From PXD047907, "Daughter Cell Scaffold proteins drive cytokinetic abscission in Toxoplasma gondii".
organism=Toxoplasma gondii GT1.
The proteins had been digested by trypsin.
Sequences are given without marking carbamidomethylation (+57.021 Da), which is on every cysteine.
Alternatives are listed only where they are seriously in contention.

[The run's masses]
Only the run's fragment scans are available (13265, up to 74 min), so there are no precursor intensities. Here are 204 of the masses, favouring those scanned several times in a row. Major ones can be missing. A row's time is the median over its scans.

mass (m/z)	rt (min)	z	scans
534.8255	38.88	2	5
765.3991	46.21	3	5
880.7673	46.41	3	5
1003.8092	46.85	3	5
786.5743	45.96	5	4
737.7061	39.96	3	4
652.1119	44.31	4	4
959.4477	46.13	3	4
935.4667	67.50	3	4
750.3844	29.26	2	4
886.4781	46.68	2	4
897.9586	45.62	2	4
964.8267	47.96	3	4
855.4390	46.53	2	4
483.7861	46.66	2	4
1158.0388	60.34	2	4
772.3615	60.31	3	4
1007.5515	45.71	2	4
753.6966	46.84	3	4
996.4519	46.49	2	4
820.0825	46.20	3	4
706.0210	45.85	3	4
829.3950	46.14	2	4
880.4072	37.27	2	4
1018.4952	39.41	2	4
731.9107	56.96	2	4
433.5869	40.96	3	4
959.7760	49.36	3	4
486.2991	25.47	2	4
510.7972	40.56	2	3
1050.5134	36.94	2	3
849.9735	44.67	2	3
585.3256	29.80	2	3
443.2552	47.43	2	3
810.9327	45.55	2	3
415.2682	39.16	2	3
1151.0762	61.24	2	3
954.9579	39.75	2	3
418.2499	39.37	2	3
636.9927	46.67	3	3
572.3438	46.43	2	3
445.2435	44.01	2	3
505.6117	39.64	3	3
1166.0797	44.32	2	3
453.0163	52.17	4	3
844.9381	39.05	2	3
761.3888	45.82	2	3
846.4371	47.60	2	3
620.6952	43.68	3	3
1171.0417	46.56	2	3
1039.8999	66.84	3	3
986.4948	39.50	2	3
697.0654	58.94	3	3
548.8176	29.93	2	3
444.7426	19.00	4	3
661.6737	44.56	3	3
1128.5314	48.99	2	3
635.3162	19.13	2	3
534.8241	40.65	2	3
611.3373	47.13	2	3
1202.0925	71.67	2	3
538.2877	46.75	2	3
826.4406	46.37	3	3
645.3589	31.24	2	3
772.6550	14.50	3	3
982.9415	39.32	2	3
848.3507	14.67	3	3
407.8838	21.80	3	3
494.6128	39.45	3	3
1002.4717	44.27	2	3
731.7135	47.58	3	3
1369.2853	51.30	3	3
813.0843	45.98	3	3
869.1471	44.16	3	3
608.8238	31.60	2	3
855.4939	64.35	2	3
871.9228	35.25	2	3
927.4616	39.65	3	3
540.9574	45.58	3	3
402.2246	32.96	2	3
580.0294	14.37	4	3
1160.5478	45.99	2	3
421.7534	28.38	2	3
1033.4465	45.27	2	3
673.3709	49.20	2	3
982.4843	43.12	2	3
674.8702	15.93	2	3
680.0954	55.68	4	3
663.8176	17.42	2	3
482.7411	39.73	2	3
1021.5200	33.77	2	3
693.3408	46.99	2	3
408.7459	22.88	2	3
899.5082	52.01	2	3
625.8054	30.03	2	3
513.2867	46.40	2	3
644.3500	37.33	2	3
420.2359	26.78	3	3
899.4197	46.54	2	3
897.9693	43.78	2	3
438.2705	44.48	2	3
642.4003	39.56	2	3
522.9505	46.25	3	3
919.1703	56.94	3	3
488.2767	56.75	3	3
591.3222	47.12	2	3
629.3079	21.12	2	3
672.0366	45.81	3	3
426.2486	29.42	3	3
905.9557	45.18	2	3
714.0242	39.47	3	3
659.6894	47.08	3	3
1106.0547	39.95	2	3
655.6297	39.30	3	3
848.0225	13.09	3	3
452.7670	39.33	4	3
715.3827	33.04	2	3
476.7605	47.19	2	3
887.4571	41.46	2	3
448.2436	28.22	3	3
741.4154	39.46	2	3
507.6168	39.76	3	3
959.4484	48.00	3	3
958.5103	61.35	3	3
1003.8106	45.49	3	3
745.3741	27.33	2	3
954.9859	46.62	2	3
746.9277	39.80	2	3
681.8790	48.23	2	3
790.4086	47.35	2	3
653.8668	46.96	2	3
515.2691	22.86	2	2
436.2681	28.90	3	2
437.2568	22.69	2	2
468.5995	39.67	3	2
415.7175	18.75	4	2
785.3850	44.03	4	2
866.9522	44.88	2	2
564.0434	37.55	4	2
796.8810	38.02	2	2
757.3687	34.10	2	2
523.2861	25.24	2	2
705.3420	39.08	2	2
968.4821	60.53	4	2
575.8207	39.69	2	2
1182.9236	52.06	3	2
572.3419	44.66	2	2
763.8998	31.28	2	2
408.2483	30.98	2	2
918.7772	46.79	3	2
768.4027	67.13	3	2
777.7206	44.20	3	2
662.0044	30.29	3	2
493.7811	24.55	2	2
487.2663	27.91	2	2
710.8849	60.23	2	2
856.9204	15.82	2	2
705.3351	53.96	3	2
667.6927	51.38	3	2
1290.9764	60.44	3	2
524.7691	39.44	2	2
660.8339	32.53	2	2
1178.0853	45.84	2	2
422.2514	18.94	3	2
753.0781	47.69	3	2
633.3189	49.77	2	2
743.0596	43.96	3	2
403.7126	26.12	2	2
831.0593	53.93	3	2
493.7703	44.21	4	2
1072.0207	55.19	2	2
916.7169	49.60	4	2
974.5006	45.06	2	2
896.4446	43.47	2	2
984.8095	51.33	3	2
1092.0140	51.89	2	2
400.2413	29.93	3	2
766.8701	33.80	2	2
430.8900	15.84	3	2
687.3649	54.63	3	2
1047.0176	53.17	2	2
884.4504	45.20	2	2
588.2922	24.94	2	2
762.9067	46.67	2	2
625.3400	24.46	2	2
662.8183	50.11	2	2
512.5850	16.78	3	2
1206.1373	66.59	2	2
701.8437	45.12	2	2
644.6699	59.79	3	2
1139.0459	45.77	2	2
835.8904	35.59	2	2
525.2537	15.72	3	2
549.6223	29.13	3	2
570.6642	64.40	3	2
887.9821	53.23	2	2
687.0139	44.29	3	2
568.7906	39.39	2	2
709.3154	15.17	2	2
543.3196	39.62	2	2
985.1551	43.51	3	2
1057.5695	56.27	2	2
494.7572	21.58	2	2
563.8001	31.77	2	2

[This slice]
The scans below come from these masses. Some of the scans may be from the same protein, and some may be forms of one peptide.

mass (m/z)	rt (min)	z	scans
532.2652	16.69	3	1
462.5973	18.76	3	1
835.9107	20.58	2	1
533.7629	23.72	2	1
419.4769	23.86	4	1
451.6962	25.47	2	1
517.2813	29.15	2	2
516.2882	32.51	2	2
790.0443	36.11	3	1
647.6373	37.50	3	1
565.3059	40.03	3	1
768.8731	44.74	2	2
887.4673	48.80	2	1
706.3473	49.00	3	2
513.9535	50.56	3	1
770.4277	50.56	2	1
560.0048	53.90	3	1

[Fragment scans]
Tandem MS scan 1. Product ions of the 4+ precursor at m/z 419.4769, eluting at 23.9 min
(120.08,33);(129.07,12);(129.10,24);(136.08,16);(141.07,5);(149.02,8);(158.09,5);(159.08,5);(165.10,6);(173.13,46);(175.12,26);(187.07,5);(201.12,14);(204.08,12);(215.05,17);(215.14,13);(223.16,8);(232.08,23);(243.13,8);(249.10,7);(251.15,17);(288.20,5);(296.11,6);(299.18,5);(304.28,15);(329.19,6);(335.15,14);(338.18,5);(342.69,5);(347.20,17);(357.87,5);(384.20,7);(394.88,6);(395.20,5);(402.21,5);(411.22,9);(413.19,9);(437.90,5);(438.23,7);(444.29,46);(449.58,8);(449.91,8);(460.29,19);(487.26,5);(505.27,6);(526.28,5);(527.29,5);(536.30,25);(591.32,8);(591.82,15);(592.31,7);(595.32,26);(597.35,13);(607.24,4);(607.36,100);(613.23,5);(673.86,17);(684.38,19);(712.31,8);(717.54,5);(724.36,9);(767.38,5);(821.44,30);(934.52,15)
Peak assignments:
ion	m/z
immonium F	120.08
y7	821.44
y1	175.12
y9(2+)	536.30
y4	460.29
y6	684.38
y11(2+)	673.86
y3	347.20
y8	934.52
y10-NH3(2+)	591.82
y5	597.35
b2	129.07
int FQH	413.19
y7(2+)	411.22
y10-H2O(2+)	591.32
y11(3+)	449.58
y3-H2O(2+)	165.10
y3-H2O	329.19
y1-NH3	158.09
y6(2+)	342.69
y12(3+)	487.26
y9(3+)	357.87
y5(2+)	299.18
int LFQH	526.28
y9-H2O(2+)	527.29
y7-H2O(2+)	402.21
int LHS	338.18
Top hit: GASLFQHLHSHLATR [very high, 99%]
Protein: tRNA binding domain-containing protein (TGGT1_223140, S7UK62)

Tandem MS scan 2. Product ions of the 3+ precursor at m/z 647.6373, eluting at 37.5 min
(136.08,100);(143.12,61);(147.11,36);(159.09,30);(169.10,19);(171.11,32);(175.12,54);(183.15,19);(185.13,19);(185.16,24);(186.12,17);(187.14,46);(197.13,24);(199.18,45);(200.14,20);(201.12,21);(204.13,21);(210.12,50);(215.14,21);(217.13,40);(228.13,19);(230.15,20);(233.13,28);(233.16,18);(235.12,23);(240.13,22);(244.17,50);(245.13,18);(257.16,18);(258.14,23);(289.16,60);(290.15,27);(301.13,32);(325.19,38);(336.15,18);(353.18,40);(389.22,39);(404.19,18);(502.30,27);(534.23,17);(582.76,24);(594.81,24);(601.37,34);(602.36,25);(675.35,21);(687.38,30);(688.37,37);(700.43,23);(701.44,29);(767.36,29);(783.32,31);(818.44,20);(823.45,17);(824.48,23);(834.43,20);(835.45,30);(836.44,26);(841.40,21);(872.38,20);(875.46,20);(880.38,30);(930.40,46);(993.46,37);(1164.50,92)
Peak assignments:
ion	m/z
immonium Y	136.08
y9	1164.50
y2	289.16
y1	175.12
y7	930.40
int FAAV	389.22
int VQP	325.19
y6	783.32
y13(2+)	767.36
a2	233.13
int FAA	290.15
y9(2+)	582.76
y3	404.19
y8(2+)	534.23
Top hit: YPFAAVQPHFYTDDNR [very high, 99%]
Protein: tRNA binding domain-containing protein (TGGT1_223140, S7UK62)

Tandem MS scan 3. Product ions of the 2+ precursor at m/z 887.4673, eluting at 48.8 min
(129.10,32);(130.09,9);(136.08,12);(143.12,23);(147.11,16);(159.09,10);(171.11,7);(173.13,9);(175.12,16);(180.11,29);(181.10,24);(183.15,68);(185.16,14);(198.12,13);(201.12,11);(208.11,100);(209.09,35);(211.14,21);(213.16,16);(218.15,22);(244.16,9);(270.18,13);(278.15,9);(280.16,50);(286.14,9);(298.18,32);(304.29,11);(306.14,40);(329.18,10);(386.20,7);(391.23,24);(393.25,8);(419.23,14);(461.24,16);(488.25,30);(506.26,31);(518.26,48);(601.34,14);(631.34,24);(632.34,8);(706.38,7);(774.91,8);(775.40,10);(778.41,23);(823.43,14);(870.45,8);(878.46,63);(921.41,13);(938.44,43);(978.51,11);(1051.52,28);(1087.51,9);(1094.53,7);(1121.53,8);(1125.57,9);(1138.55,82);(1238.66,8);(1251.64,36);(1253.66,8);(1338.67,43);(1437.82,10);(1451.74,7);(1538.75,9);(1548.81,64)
Peak assignments:
ion	m/z
b2-H2O	208.11
y10	1138.55
int PL-CO	183.15
y14	1548.81
parent-H2O(2+)	878.46
int PLS-H2O	280.16
y5	518.26
y8	938.44
y12	1338.67
b3-NH3	306.14
y11	1251.64
b2-NH3	209.09
int PLS	298.18
y1-H2O	129.10
b5-NH3	506.26
y9	1051.52
y6	631.34
y7	778.41
int LG-CO	143.12
y2	218.15
int PL	211.14
y4	461.24
y1	147.11
b4-NH3	419.23
y15(2+)	823.43
y8-NH3	921.41
a2	198.12
y2-NH3	201.12
b9-H2O	978.51
y3-H2O	329.18
y1-NH3	130.09
b10-H2O	1125.57
y14(2+)	774.91
b11-H2O	1238.66
y10-NH3	1121.53
b7-NH3	706.38
int LG	171.11
Top hit: QPPLSLSLCFLGNEAK [very high, 99%]
Protein: tRNA binding domain-containing protein (TGGT1_223140, S7UK62)

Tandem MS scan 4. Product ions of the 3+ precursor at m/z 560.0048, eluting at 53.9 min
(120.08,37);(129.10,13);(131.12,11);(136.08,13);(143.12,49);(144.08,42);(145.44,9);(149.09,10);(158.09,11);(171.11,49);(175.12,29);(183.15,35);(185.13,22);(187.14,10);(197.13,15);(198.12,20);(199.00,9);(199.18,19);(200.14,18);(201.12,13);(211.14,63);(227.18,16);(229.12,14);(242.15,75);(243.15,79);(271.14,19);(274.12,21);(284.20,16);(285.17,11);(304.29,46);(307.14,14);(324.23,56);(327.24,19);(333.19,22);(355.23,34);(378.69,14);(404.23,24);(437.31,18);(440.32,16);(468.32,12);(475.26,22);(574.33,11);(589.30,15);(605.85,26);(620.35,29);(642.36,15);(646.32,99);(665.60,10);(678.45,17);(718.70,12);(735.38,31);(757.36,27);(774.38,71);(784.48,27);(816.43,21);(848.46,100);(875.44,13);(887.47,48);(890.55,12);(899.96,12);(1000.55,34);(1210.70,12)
Peak assignments:
ion	m/z
y7	646.32
b3	242.15
y8	774.38
int LP	211.14
int LLP	324.23
a2	143.12
b2	171.11
y9	887.47
int LP-CO	183.15
y10	1000.55
b4	355.23
y1	175.12
y8-NH3	757.36
y12(2+)	605.85
y4	404.23
int LA	185.13
y3	333.19
y5	475.26
a4	327.24
int LL-CO	199.18
int LLPL	437.31
b7	678.45
int LL	227.18
a5	440.32
y6	589.30
y8-H2O(2+)	378.69
b5	468.32
y12	1210.70
y1-NH3	158.09
Top hit: GLALLPLLLQGNAAGTR [very high, 99%]
Protein: WD domain, G-beta repeat-containing protein (TGGT1_228100, S7WD55)

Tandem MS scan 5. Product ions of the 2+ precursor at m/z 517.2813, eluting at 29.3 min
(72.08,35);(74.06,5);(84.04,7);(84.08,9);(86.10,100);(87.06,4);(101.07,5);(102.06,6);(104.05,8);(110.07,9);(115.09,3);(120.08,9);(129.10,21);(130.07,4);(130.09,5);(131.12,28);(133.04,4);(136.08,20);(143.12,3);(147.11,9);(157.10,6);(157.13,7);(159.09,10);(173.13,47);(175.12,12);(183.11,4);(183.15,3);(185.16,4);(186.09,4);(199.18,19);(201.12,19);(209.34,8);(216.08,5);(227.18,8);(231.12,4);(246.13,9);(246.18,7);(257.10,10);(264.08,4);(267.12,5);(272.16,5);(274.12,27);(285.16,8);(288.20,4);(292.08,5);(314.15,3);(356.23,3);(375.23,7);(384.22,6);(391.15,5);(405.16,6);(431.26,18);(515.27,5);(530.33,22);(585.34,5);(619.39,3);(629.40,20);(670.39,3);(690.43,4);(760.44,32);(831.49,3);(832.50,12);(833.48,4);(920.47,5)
Peak assignments:
ion	m/z
immonium L/I	86.10
immonium V	72.08
y7	760.44
b2	274.12
y5	530.33
y1-H2O	129.10
y6	629.40
y4	431.26
immonium K-NH3	84.08
a2	246.13
y1	147.11
int VGQ	285.16
immonium M	104.05
immonium Q-NH3	84.04
y2	246.18
int VG	157.10
b3	405.16
int VVGQ	384.22
immonium Q	101.07
int CM	292.08
int CMV	391.15
y8	920.47
y1-NH3	130.09
immonium C(cam)	133.04
int GQ	186.09
int MV	231.12
int CM-CO	264.08
y3-H2O	356.23
Top hit: LCMVVGQVK [very high, 99%]
Protein: tRNA binding domain-containing protein (TGGT1_223140, S7UK62)

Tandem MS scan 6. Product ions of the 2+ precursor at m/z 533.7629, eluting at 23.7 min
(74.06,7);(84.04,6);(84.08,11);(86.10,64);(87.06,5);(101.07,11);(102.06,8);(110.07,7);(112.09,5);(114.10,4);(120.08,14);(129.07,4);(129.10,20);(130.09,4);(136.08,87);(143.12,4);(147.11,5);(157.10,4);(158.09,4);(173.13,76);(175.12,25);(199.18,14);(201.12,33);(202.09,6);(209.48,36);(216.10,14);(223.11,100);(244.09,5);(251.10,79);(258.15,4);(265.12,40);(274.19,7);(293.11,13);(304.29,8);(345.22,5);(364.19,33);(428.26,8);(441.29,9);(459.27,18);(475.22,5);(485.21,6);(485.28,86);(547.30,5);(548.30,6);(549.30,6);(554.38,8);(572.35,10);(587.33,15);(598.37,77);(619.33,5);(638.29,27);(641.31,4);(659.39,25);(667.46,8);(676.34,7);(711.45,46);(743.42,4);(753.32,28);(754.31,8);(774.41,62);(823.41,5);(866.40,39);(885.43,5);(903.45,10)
Peak assignments:
ion	m/z
immonium Y	136.08
immonium L/I	86.10
y7	774.41
a2	265.12
y1	175.12
y6	659.39
y4	459.27
b2	293.11
y8	903.45
y5	572.35
immonium E	102.06
y2	274.19
immonium E-H2O	84.04
immonium N	87.06
y8-H2O	885.43
immonium R-NH3	112.09
y3	345.22
y1-NH3	158.09
Top hit: YEDSINAVR [very high, 99%]
Protein: Putative chaperonin cpn60 (TGGT1_240600, S7W6R0)

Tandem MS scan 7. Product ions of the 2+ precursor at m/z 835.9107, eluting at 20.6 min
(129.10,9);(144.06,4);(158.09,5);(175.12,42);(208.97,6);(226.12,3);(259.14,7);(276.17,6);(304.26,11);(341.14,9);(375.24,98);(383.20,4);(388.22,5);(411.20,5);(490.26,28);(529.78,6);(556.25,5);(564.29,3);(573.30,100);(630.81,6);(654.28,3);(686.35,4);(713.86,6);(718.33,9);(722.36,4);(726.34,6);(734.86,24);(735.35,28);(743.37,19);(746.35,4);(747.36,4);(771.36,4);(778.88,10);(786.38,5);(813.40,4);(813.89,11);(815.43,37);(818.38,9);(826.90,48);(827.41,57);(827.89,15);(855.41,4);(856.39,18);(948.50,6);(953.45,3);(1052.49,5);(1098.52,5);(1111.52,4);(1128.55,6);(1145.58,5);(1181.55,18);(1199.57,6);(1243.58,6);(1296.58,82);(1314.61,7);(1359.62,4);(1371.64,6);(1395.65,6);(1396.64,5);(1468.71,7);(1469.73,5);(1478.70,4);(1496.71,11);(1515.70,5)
Peak assignments:
ion	m/z
y10(2+)	573.30
y3	375.24
b14	1296.58
parent-NH3(2+)	827.41
parent-H2O(2+)	826.90
y1	175.12
y7	815.43
y14-NH3(2+)+i	735.35
y4	490.26
y14-NH3(2+)	734.86
y14(2+)	743.37
b13	1181.55
b10	856.39
b16	1496.71
y15(2+)	778.88
int PGAD	341.14
y14-NH3	1468.71
y12-NH3	1314.61
y2-NH3	259.14
y10-NH3	1128.55
y11(2+)	630.81
y9(2+)	529.78
y11-NH3	1243.58
b15	1395.65
y2	276.17
y13-NH3	1371.64
a3	158.09
y10	1145.58
b6	411.20
b16-H2O	1478.70
a6	383.20
y10-H2O(2+)	564.29
b11	953.45
int GAP	226.12
Top hit: GGAPGADSSRPVEDVTR [very high, 99%]
Protein: tRNA binding domain-containing protein (TGGT1_223140, S7UK62)

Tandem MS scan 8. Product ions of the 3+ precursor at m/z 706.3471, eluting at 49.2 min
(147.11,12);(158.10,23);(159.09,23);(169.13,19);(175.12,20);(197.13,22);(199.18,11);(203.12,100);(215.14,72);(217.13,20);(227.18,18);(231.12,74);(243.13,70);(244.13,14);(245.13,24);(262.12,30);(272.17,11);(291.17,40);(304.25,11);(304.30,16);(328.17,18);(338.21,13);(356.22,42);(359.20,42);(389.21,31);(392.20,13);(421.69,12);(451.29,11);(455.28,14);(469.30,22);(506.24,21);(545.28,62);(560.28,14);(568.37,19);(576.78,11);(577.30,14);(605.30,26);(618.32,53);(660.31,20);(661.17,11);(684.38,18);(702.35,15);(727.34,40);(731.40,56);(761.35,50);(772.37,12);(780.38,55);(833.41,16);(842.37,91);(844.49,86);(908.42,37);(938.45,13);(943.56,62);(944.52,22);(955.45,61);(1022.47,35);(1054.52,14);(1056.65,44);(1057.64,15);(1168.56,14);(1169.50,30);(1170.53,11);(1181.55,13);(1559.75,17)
Peak assignments: none made
Top hit: none found

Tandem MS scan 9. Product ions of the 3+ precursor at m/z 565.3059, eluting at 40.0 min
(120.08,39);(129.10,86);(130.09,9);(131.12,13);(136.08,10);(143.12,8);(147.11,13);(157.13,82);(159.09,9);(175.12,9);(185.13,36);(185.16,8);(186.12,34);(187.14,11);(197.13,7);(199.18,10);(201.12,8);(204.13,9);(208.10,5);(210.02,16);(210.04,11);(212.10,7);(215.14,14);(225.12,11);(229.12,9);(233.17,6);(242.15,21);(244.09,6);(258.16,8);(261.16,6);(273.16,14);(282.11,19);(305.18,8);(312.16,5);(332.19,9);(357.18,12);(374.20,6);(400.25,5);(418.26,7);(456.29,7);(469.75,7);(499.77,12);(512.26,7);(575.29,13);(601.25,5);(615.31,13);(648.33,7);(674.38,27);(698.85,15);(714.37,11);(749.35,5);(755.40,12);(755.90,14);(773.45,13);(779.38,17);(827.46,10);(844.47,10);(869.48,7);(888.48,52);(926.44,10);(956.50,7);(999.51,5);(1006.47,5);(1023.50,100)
Peak assignments:
ion	m/z
y9	1023.50
y1-H2O	129.10
a2	157.13
immonium F	120.08
b2	185.13
y7	779.38
y13(2+)	698.85
y14(2+)+i	755.90
int SGK	273.16
y1	147.11
y5	575.29
y14(2+)	755.40
y8	926.44
y3	332.19
immonium W	159.09
y1-NH3	130.09
y2-NH3	201.12
y12(2+)	648.33
y9(2+)	512.26
int TSGK	374.20
y9-NH3	1006.47
Top hit: AILTSGKPFGFGWNAK [very high, 99%]
Protein: Putative chaperonin cpn60 (TGGT1_240600, S7W6R0)

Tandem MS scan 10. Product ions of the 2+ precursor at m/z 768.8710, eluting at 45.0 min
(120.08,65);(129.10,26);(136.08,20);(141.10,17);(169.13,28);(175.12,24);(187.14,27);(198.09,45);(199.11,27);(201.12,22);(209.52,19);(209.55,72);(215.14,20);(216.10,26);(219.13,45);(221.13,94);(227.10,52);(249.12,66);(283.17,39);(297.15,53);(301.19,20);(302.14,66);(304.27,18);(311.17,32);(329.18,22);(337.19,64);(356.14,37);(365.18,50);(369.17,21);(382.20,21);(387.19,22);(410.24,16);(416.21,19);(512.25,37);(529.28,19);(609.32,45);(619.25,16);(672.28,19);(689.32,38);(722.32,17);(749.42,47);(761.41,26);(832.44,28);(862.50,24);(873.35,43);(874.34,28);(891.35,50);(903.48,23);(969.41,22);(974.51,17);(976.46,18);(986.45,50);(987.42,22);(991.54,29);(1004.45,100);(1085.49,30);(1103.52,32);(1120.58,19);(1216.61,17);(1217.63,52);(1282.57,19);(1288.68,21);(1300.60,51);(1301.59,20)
Peak assignments:
ion	m/z
b9	1004.45
immonium F	120.08
b13-H2O	1300.60
b4-NH3	365.18
b9-H2O	986.45
b8	891.35
int GGT-H2O	198.09
y2	219.13
b8-H2O	873.35
b5-NH3	512.25
b10	1103.52
b10-H2O	1085.49
b8-NH3	874.34
int GGT	216.10
int GGTI	329.18
y2-H2O	201.12
b9-NH3	987.42
b4	382.20
b13-NH3	1301.59
b6-NH3	672.28
y5-H2O	416.21
b5	529.28
a9	976.46
int PVFCD	619.25
Top hit: QGPVFCDSIVGGTIS [high, 90%]
Protein: tRNA binding domain-containing protein (TGGT1_223140, S7UK62)

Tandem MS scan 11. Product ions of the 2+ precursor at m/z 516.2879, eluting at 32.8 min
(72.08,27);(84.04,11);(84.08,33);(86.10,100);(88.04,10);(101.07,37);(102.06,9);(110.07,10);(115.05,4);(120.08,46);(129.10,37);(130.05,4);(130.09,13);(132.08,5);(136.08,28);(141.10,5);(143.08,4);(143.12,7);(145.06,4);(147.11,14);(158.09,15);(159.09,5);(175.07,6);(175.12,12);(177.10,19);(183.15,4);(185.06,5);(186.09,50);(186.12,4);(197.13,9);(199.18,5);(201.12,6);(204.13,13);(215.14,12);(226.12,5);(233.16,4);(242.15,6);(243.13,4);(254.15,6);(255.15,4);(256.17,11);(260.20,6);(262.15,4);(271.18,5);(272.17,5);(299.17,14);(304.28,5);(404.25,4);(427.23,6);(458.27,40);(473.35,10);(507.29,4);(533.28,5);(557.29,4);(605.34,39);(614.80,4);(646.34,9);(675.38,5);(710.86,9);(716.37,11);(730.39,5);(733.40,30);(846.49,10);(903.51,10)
Peak assignments: none made
Top hit: not identified

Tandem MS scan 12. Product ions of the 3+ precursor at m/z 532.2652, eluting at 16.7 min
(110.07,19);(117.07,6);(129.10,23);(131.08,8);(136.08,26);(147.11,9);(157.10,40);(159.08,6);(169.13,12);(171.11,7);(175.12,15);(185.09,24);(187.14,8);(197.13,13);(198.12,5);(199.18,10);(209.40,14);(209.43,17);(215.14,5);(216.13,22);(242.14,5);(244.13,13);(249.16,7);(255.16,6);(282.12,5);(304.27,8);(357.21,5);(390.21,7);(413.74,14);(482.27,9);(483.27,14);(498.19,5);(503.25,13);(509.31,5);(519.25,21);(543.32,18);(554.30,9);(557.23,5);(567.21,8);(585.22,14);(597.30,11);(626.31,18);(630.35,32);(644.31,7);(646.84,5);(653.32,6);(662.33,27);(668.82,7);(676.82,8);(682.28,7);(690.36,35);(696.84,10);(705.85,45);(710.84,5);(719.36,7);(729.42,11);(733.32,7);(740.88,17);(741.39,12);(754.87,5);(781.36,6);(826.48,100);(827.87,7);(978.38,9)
Peak assignments:
ion	m/z
y8	826.48
y14(2+)	705.85
a2	157.10
y6	630.35
y13(2+)	662.33
b2	185.09
immonium H	110.07
y5	543.32
y1	175.12
y8(2+)	413.74
y15(3+)	503.25
int PV	197.13
a3	244.13
int PV-CO	169.13
y7	729.42
y14-H2O(2+)	696.84
y11(2+)	554.30
y9(2+)	482.27
y13-H2O(2+)	653.32
b15(2+)	710.84
int GSH	282.12
Top hit: SPSSEGSHPVSPATVR [very high, 99%]
Protein: Putative chaperonin cpn60 (TGGT1_240600, S7W6R0)

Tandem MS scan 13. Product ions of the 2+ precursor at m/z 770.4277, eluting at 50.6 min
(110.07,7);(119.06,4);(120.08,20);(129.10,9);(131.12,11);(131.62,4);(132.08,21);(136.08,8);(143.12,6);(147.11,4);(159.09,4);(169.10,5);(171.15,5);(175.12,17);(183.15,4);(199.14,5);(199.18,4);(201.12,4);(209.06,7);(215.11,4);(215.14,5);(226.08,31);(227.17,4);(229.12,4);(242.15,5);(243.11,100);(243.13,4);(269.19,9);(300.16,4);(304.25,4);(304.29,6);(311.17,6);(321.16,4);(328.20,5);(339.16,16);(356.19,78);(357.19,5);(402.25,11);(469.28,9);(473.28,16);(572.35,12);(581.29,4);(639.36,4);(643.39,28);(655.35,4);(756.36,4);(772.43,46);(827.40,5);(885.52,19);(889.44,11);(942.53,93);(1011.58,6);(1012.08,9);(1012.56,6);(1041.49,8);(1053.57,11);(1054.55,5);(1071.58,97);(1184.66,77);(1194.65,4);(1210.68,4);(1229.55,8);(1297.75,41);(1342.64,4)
Peak assignments:
ion	m/z
b2	243.11
y11	1071.58
y10	942.53
b3	356.19
y12	1184.66
y8	772.43
y13	1297.75
b2-NH3	226.08
y7	643.39
y9	885.52
y1	175.12
y5	473.28
b3-NH3	339.16
y6	572.35
y11-H2O	1053.57
y4	402.25
b4	469.28
y11-NH3	1054.55
int LE-CO	215.14
a3	328.20
int QL	242.15
b5-NH3	581.29
int LE	243.13
a2	215.11
int LL	227.17
int LL-CO	199.18
int LEG	300.16
Top hit: NQLLEGIEAVAGAVR [very high, 99%]
Protein: Putative chaperonin cpn60 (TGGT1_240600, S7W6R0)

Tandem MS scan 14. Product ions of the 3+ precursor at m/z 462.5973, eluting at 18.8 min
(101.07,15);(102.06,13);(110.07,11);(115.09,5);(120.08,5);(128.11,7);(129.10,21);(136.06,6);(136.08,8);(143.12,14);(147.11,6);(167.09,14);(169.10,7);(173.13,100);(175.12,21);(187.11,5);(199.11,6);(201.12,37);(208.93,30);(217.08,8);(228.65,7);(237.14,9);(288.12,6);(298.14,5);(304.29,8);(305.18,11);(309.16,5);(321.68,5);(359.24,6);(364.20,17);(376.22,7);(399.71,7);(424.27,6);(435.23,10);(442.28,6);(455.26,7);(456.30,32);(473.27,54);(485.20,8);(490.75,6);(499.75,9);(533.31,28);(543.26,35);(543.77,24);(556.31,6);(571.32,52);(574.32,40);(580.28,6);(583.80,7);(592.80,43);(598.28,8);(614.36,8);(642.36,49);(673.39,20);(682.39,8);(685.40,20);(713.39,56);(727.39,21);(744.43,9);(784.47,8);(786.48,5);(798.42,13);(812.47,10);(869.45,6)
Peak assignments:
ion	m/z
b7	713.39
y5	473.27
b5	571.32
b6	642.36
y6	574.32
y2-NH3	201.12
y1-H2O	129.10
y7	673.39
a7	685.40
immonium E	102.06
y3	305.18
b8	812.47
y8	744.43
y5(2+)	237.14
a8	784.47
a6	614.36
y4	376.22
y5-H2O	455.26
y1	147.11
b4-H2O	424.27
y6-H2O	556.31
b4	442.28
b6(2+)	321.68
Top hit: RLATEAAVTPASAK [very high, 99%]
Protein: tRNA binding domain-containing protein (TGGT1_223140, S7UK62)

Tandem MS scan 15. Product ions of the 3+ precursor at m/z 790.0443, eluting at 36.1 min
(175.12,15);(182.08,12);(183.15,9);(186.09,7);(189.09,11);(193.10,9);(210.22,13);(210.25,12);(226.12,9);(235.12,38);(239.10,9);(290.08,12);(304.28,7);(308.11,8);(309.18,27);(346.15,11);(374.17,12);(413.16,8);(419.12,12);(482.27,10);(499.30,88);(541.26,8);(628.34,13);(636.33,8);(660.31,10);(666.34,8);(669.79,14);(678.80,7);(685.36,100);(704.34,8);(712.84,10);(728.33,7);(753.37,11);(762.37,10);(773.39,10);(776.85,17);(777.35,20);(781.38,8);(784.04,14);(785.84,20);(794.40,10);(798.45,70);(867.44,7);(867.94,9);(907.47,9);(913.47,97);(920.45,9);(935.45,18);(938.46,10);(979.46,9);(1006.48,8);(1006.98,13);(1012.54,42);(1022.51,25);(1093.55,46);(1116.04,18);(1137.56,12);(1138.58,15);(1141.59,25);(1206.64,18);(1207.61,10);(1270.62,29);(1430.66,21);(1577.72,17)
Peak assignments:
ion	m/z
y6	685.36
y8	913.47
y4	499.30
y7	798.45
y9	1012.54
b2	235.12
y11	1270.62
y10	1141.59
y12	1430.66
b13(2+)	785.84
b13-H2O(2+)+i	777.35
y19(2+)	1116.04
b13-H2O(2+)	776.85
y13	1577.72
y1	175.12
parent-H2O(3+)	784.04
b11-H2O(2+)	669.79
y5	628.34
int CEE	419.12
int CE	290.08
b3-H2O	346.15
y4-NH3	482.27
b6-H2O	660.31
b8	938.46
b7-H2O	773.39
int PQ	226.12
int FC	308.11
int PEADK	541.26
int PEAD	413.16
b12(2+)	728.33
b11(2+)	678.80
Top hit: HPEADKLFCEEVDIGEPQVR [very high, 99%]
Protein: tRNA binding domain-containing protein (TGGT1_223140, S7UK62)

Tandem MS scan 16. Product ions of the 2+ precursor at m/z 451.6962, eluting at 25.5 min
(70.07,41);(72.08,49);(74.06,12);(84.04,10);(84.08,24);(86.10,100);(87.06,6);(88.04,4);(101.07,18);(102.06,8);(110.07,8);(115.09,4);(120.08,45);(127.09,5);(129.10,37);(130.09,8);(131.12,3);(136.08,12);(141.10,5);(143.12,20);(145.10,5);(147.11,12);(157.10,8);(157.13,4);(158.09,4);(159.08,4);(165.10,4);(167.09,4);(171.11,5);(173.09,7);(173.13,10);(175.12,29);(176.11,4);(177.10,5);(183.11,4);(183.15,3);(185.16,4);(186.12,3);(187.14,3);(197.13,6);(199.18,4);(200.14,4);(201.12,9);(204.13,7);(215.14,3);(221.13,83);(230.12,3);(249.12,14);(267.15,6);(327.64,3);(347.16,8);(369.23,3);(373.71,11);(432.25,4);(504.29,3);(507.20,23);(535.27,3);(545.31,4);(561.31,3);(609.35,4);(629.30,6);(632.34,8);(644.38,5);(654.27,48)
Peak assignments:
ion	m/z
a2	221.13
y5	654.27
immonium F	120.08
y1	175.12
y4	507.20
b2	249.12
a1	74.06
y3	347.16
y1-NH3	158.09
immonium D	88.04
y5(2+)	327.64
Top hit: TFFCGDR [very high, 98%]
Protein: tRNA binding domain-containing protein (TGGT1_223140, S7UK62)

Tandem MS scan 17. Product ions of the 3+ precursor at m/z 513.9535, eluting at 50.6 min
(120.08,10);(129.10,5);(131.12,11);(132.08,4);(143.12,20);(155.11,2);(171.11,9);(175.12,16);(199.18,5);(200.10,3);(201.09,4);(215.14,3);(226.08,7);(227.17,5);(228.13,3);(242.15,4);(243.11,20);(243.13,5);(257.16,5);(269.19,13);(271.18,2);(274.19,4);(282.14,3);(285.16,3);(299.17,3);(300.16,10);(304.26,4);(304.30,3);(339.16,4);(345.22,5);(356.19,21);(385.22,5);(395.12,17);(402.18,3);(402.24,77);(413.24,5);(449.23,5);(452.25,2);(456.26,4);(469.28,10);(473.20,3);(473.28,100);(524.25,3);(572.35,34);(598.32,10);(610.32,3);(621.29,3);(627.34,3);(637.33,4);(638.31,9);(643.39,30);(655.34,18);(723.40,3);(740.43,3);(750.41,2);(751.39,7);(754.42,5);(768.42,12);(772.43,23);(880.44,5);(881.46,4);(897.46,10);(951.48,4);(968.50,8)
Same neutral mass as scan 13, at another charge and at about the same time. Recurring here: scan 13's b3, b4, y1, y4, y5, y6, y7 and y8.
Peak assignments:
ion	m/z
y5	473.28
y4	402.24
y6	572.35
y7	643.39
y8	772.43
b3	356.19
int GI-CO	143.12
b2	243.11
b6	655.34
y1	175.12
b7	768.42
int LEG	300.16
b4	469.28
b5	598.32
b8	897.46
int GI	171.11
b6-NH3	638.31
b9	968.50
b2-NH3	226.08
b7-NH3	751.39
y2-NH3	257.16
y3	345.22
y8-H2O	754.42
int LL	227.17
y4-NH3	385.22
int LL-CO	199.18
int LLEG	413.24
b8-NH3	880.44
int LE	243.13
int EA	201.09
int QL	242.15
b6-H2O	637.33
y2	274.19
b9-NH3	951.48
b3-NH3	339.16
y5-NH3	456.26
int LEG-H2O	282.14
int AGA	200.10
int VAG	228.13
a7	740.43
int AVAG	299.17
int LE-CO	215.14
a6	627.34
b4-NH3	452.25
b7-H2O	750.41
Top hit: NQLLEGIEAVAGAVR [very high, 99%]
Protein: Putative chaperonin cpn60 (TGGT1_240600, S7W6R0)

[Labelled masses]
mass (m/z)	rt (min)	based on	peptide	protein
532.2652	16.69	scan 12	SPSSEGSHPVSPATVR	Putative chaperonin cpn60 (S7W6R0)
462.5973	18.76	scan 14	RLATEAAVTPASAK	tRNA binding domain-containing protein (S7UK62)
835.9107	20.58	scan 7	GGAPGADSSRPVEDVTR	tRNA binding domain-containing protein (S7UK62)
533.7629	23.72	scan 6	YEDSINAVR	Putative chaperonin cpn60 (S7W6R0)
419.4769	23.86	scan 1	GASLFQHLHSHLATR	tRNA binding domain-containing protein (S7UK62)
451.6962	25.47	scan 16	TFFCGDR	tRNA binding domain-containing protein (S7UK62)
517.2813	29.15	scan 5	LCMVVGQVK	tRNA binding domain-containing protein (S7UK62)
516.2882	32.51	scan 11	no label	-
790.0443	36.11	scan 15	HPEADKLFCEEVDIGEPQVR	tRNA binding domain-containing protein (S7UK62)
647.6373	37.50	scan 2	YPFAAVQPHFYTDDNR	tRNA binding domain-containing protein (S7UK62)
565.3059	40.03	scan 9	AILTSGKPFGFGWNAK	Putative chaperonin cpn60 (S7W6R0)
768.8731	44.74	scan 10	QGPVFCDSIVGGTIS	tRNA binding domain-containing protein (S7UK62)
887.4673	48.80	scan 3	QPPLSLSLCFLGNEAK	tRNA binding domain-containing protein (S7UK62)
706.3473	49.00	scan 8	no label	-
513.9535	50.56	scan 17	NQLLEGIEAVAGAVR	Putative chaperonin cpn60 (S7W6R0)
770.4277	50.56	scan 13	NQLLEGIEAVAGAVR	Putative chaperonin cpn60 (S7W6R0)
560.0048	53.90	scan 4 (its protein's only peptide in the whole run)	GLALLPLLLQGNAAGTR	WD domain, G-beta repeat-containing protein (S7WD55) (rests on one peptide)

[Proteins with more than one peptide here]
- Scans 1, 2, 3, 5, 7, 10, 14, 15 and 16: 9 peptides of tRNA binding domain-containing protein (TGGT1_223140, S7UK62). These scans cover residues 29-44, 82-95, 131-152, 295-320, 325-344, 430-445 and 458-472 of its 472 residues.
- Scans 6, 9, 12, 13 and 17: 4 peptides of Putative chaperonin cpn60 (TGGT1_240600, S7W6R0). These scans cover residues 51-66, 107-121, 489-497 and 593-608 of its 667 residues.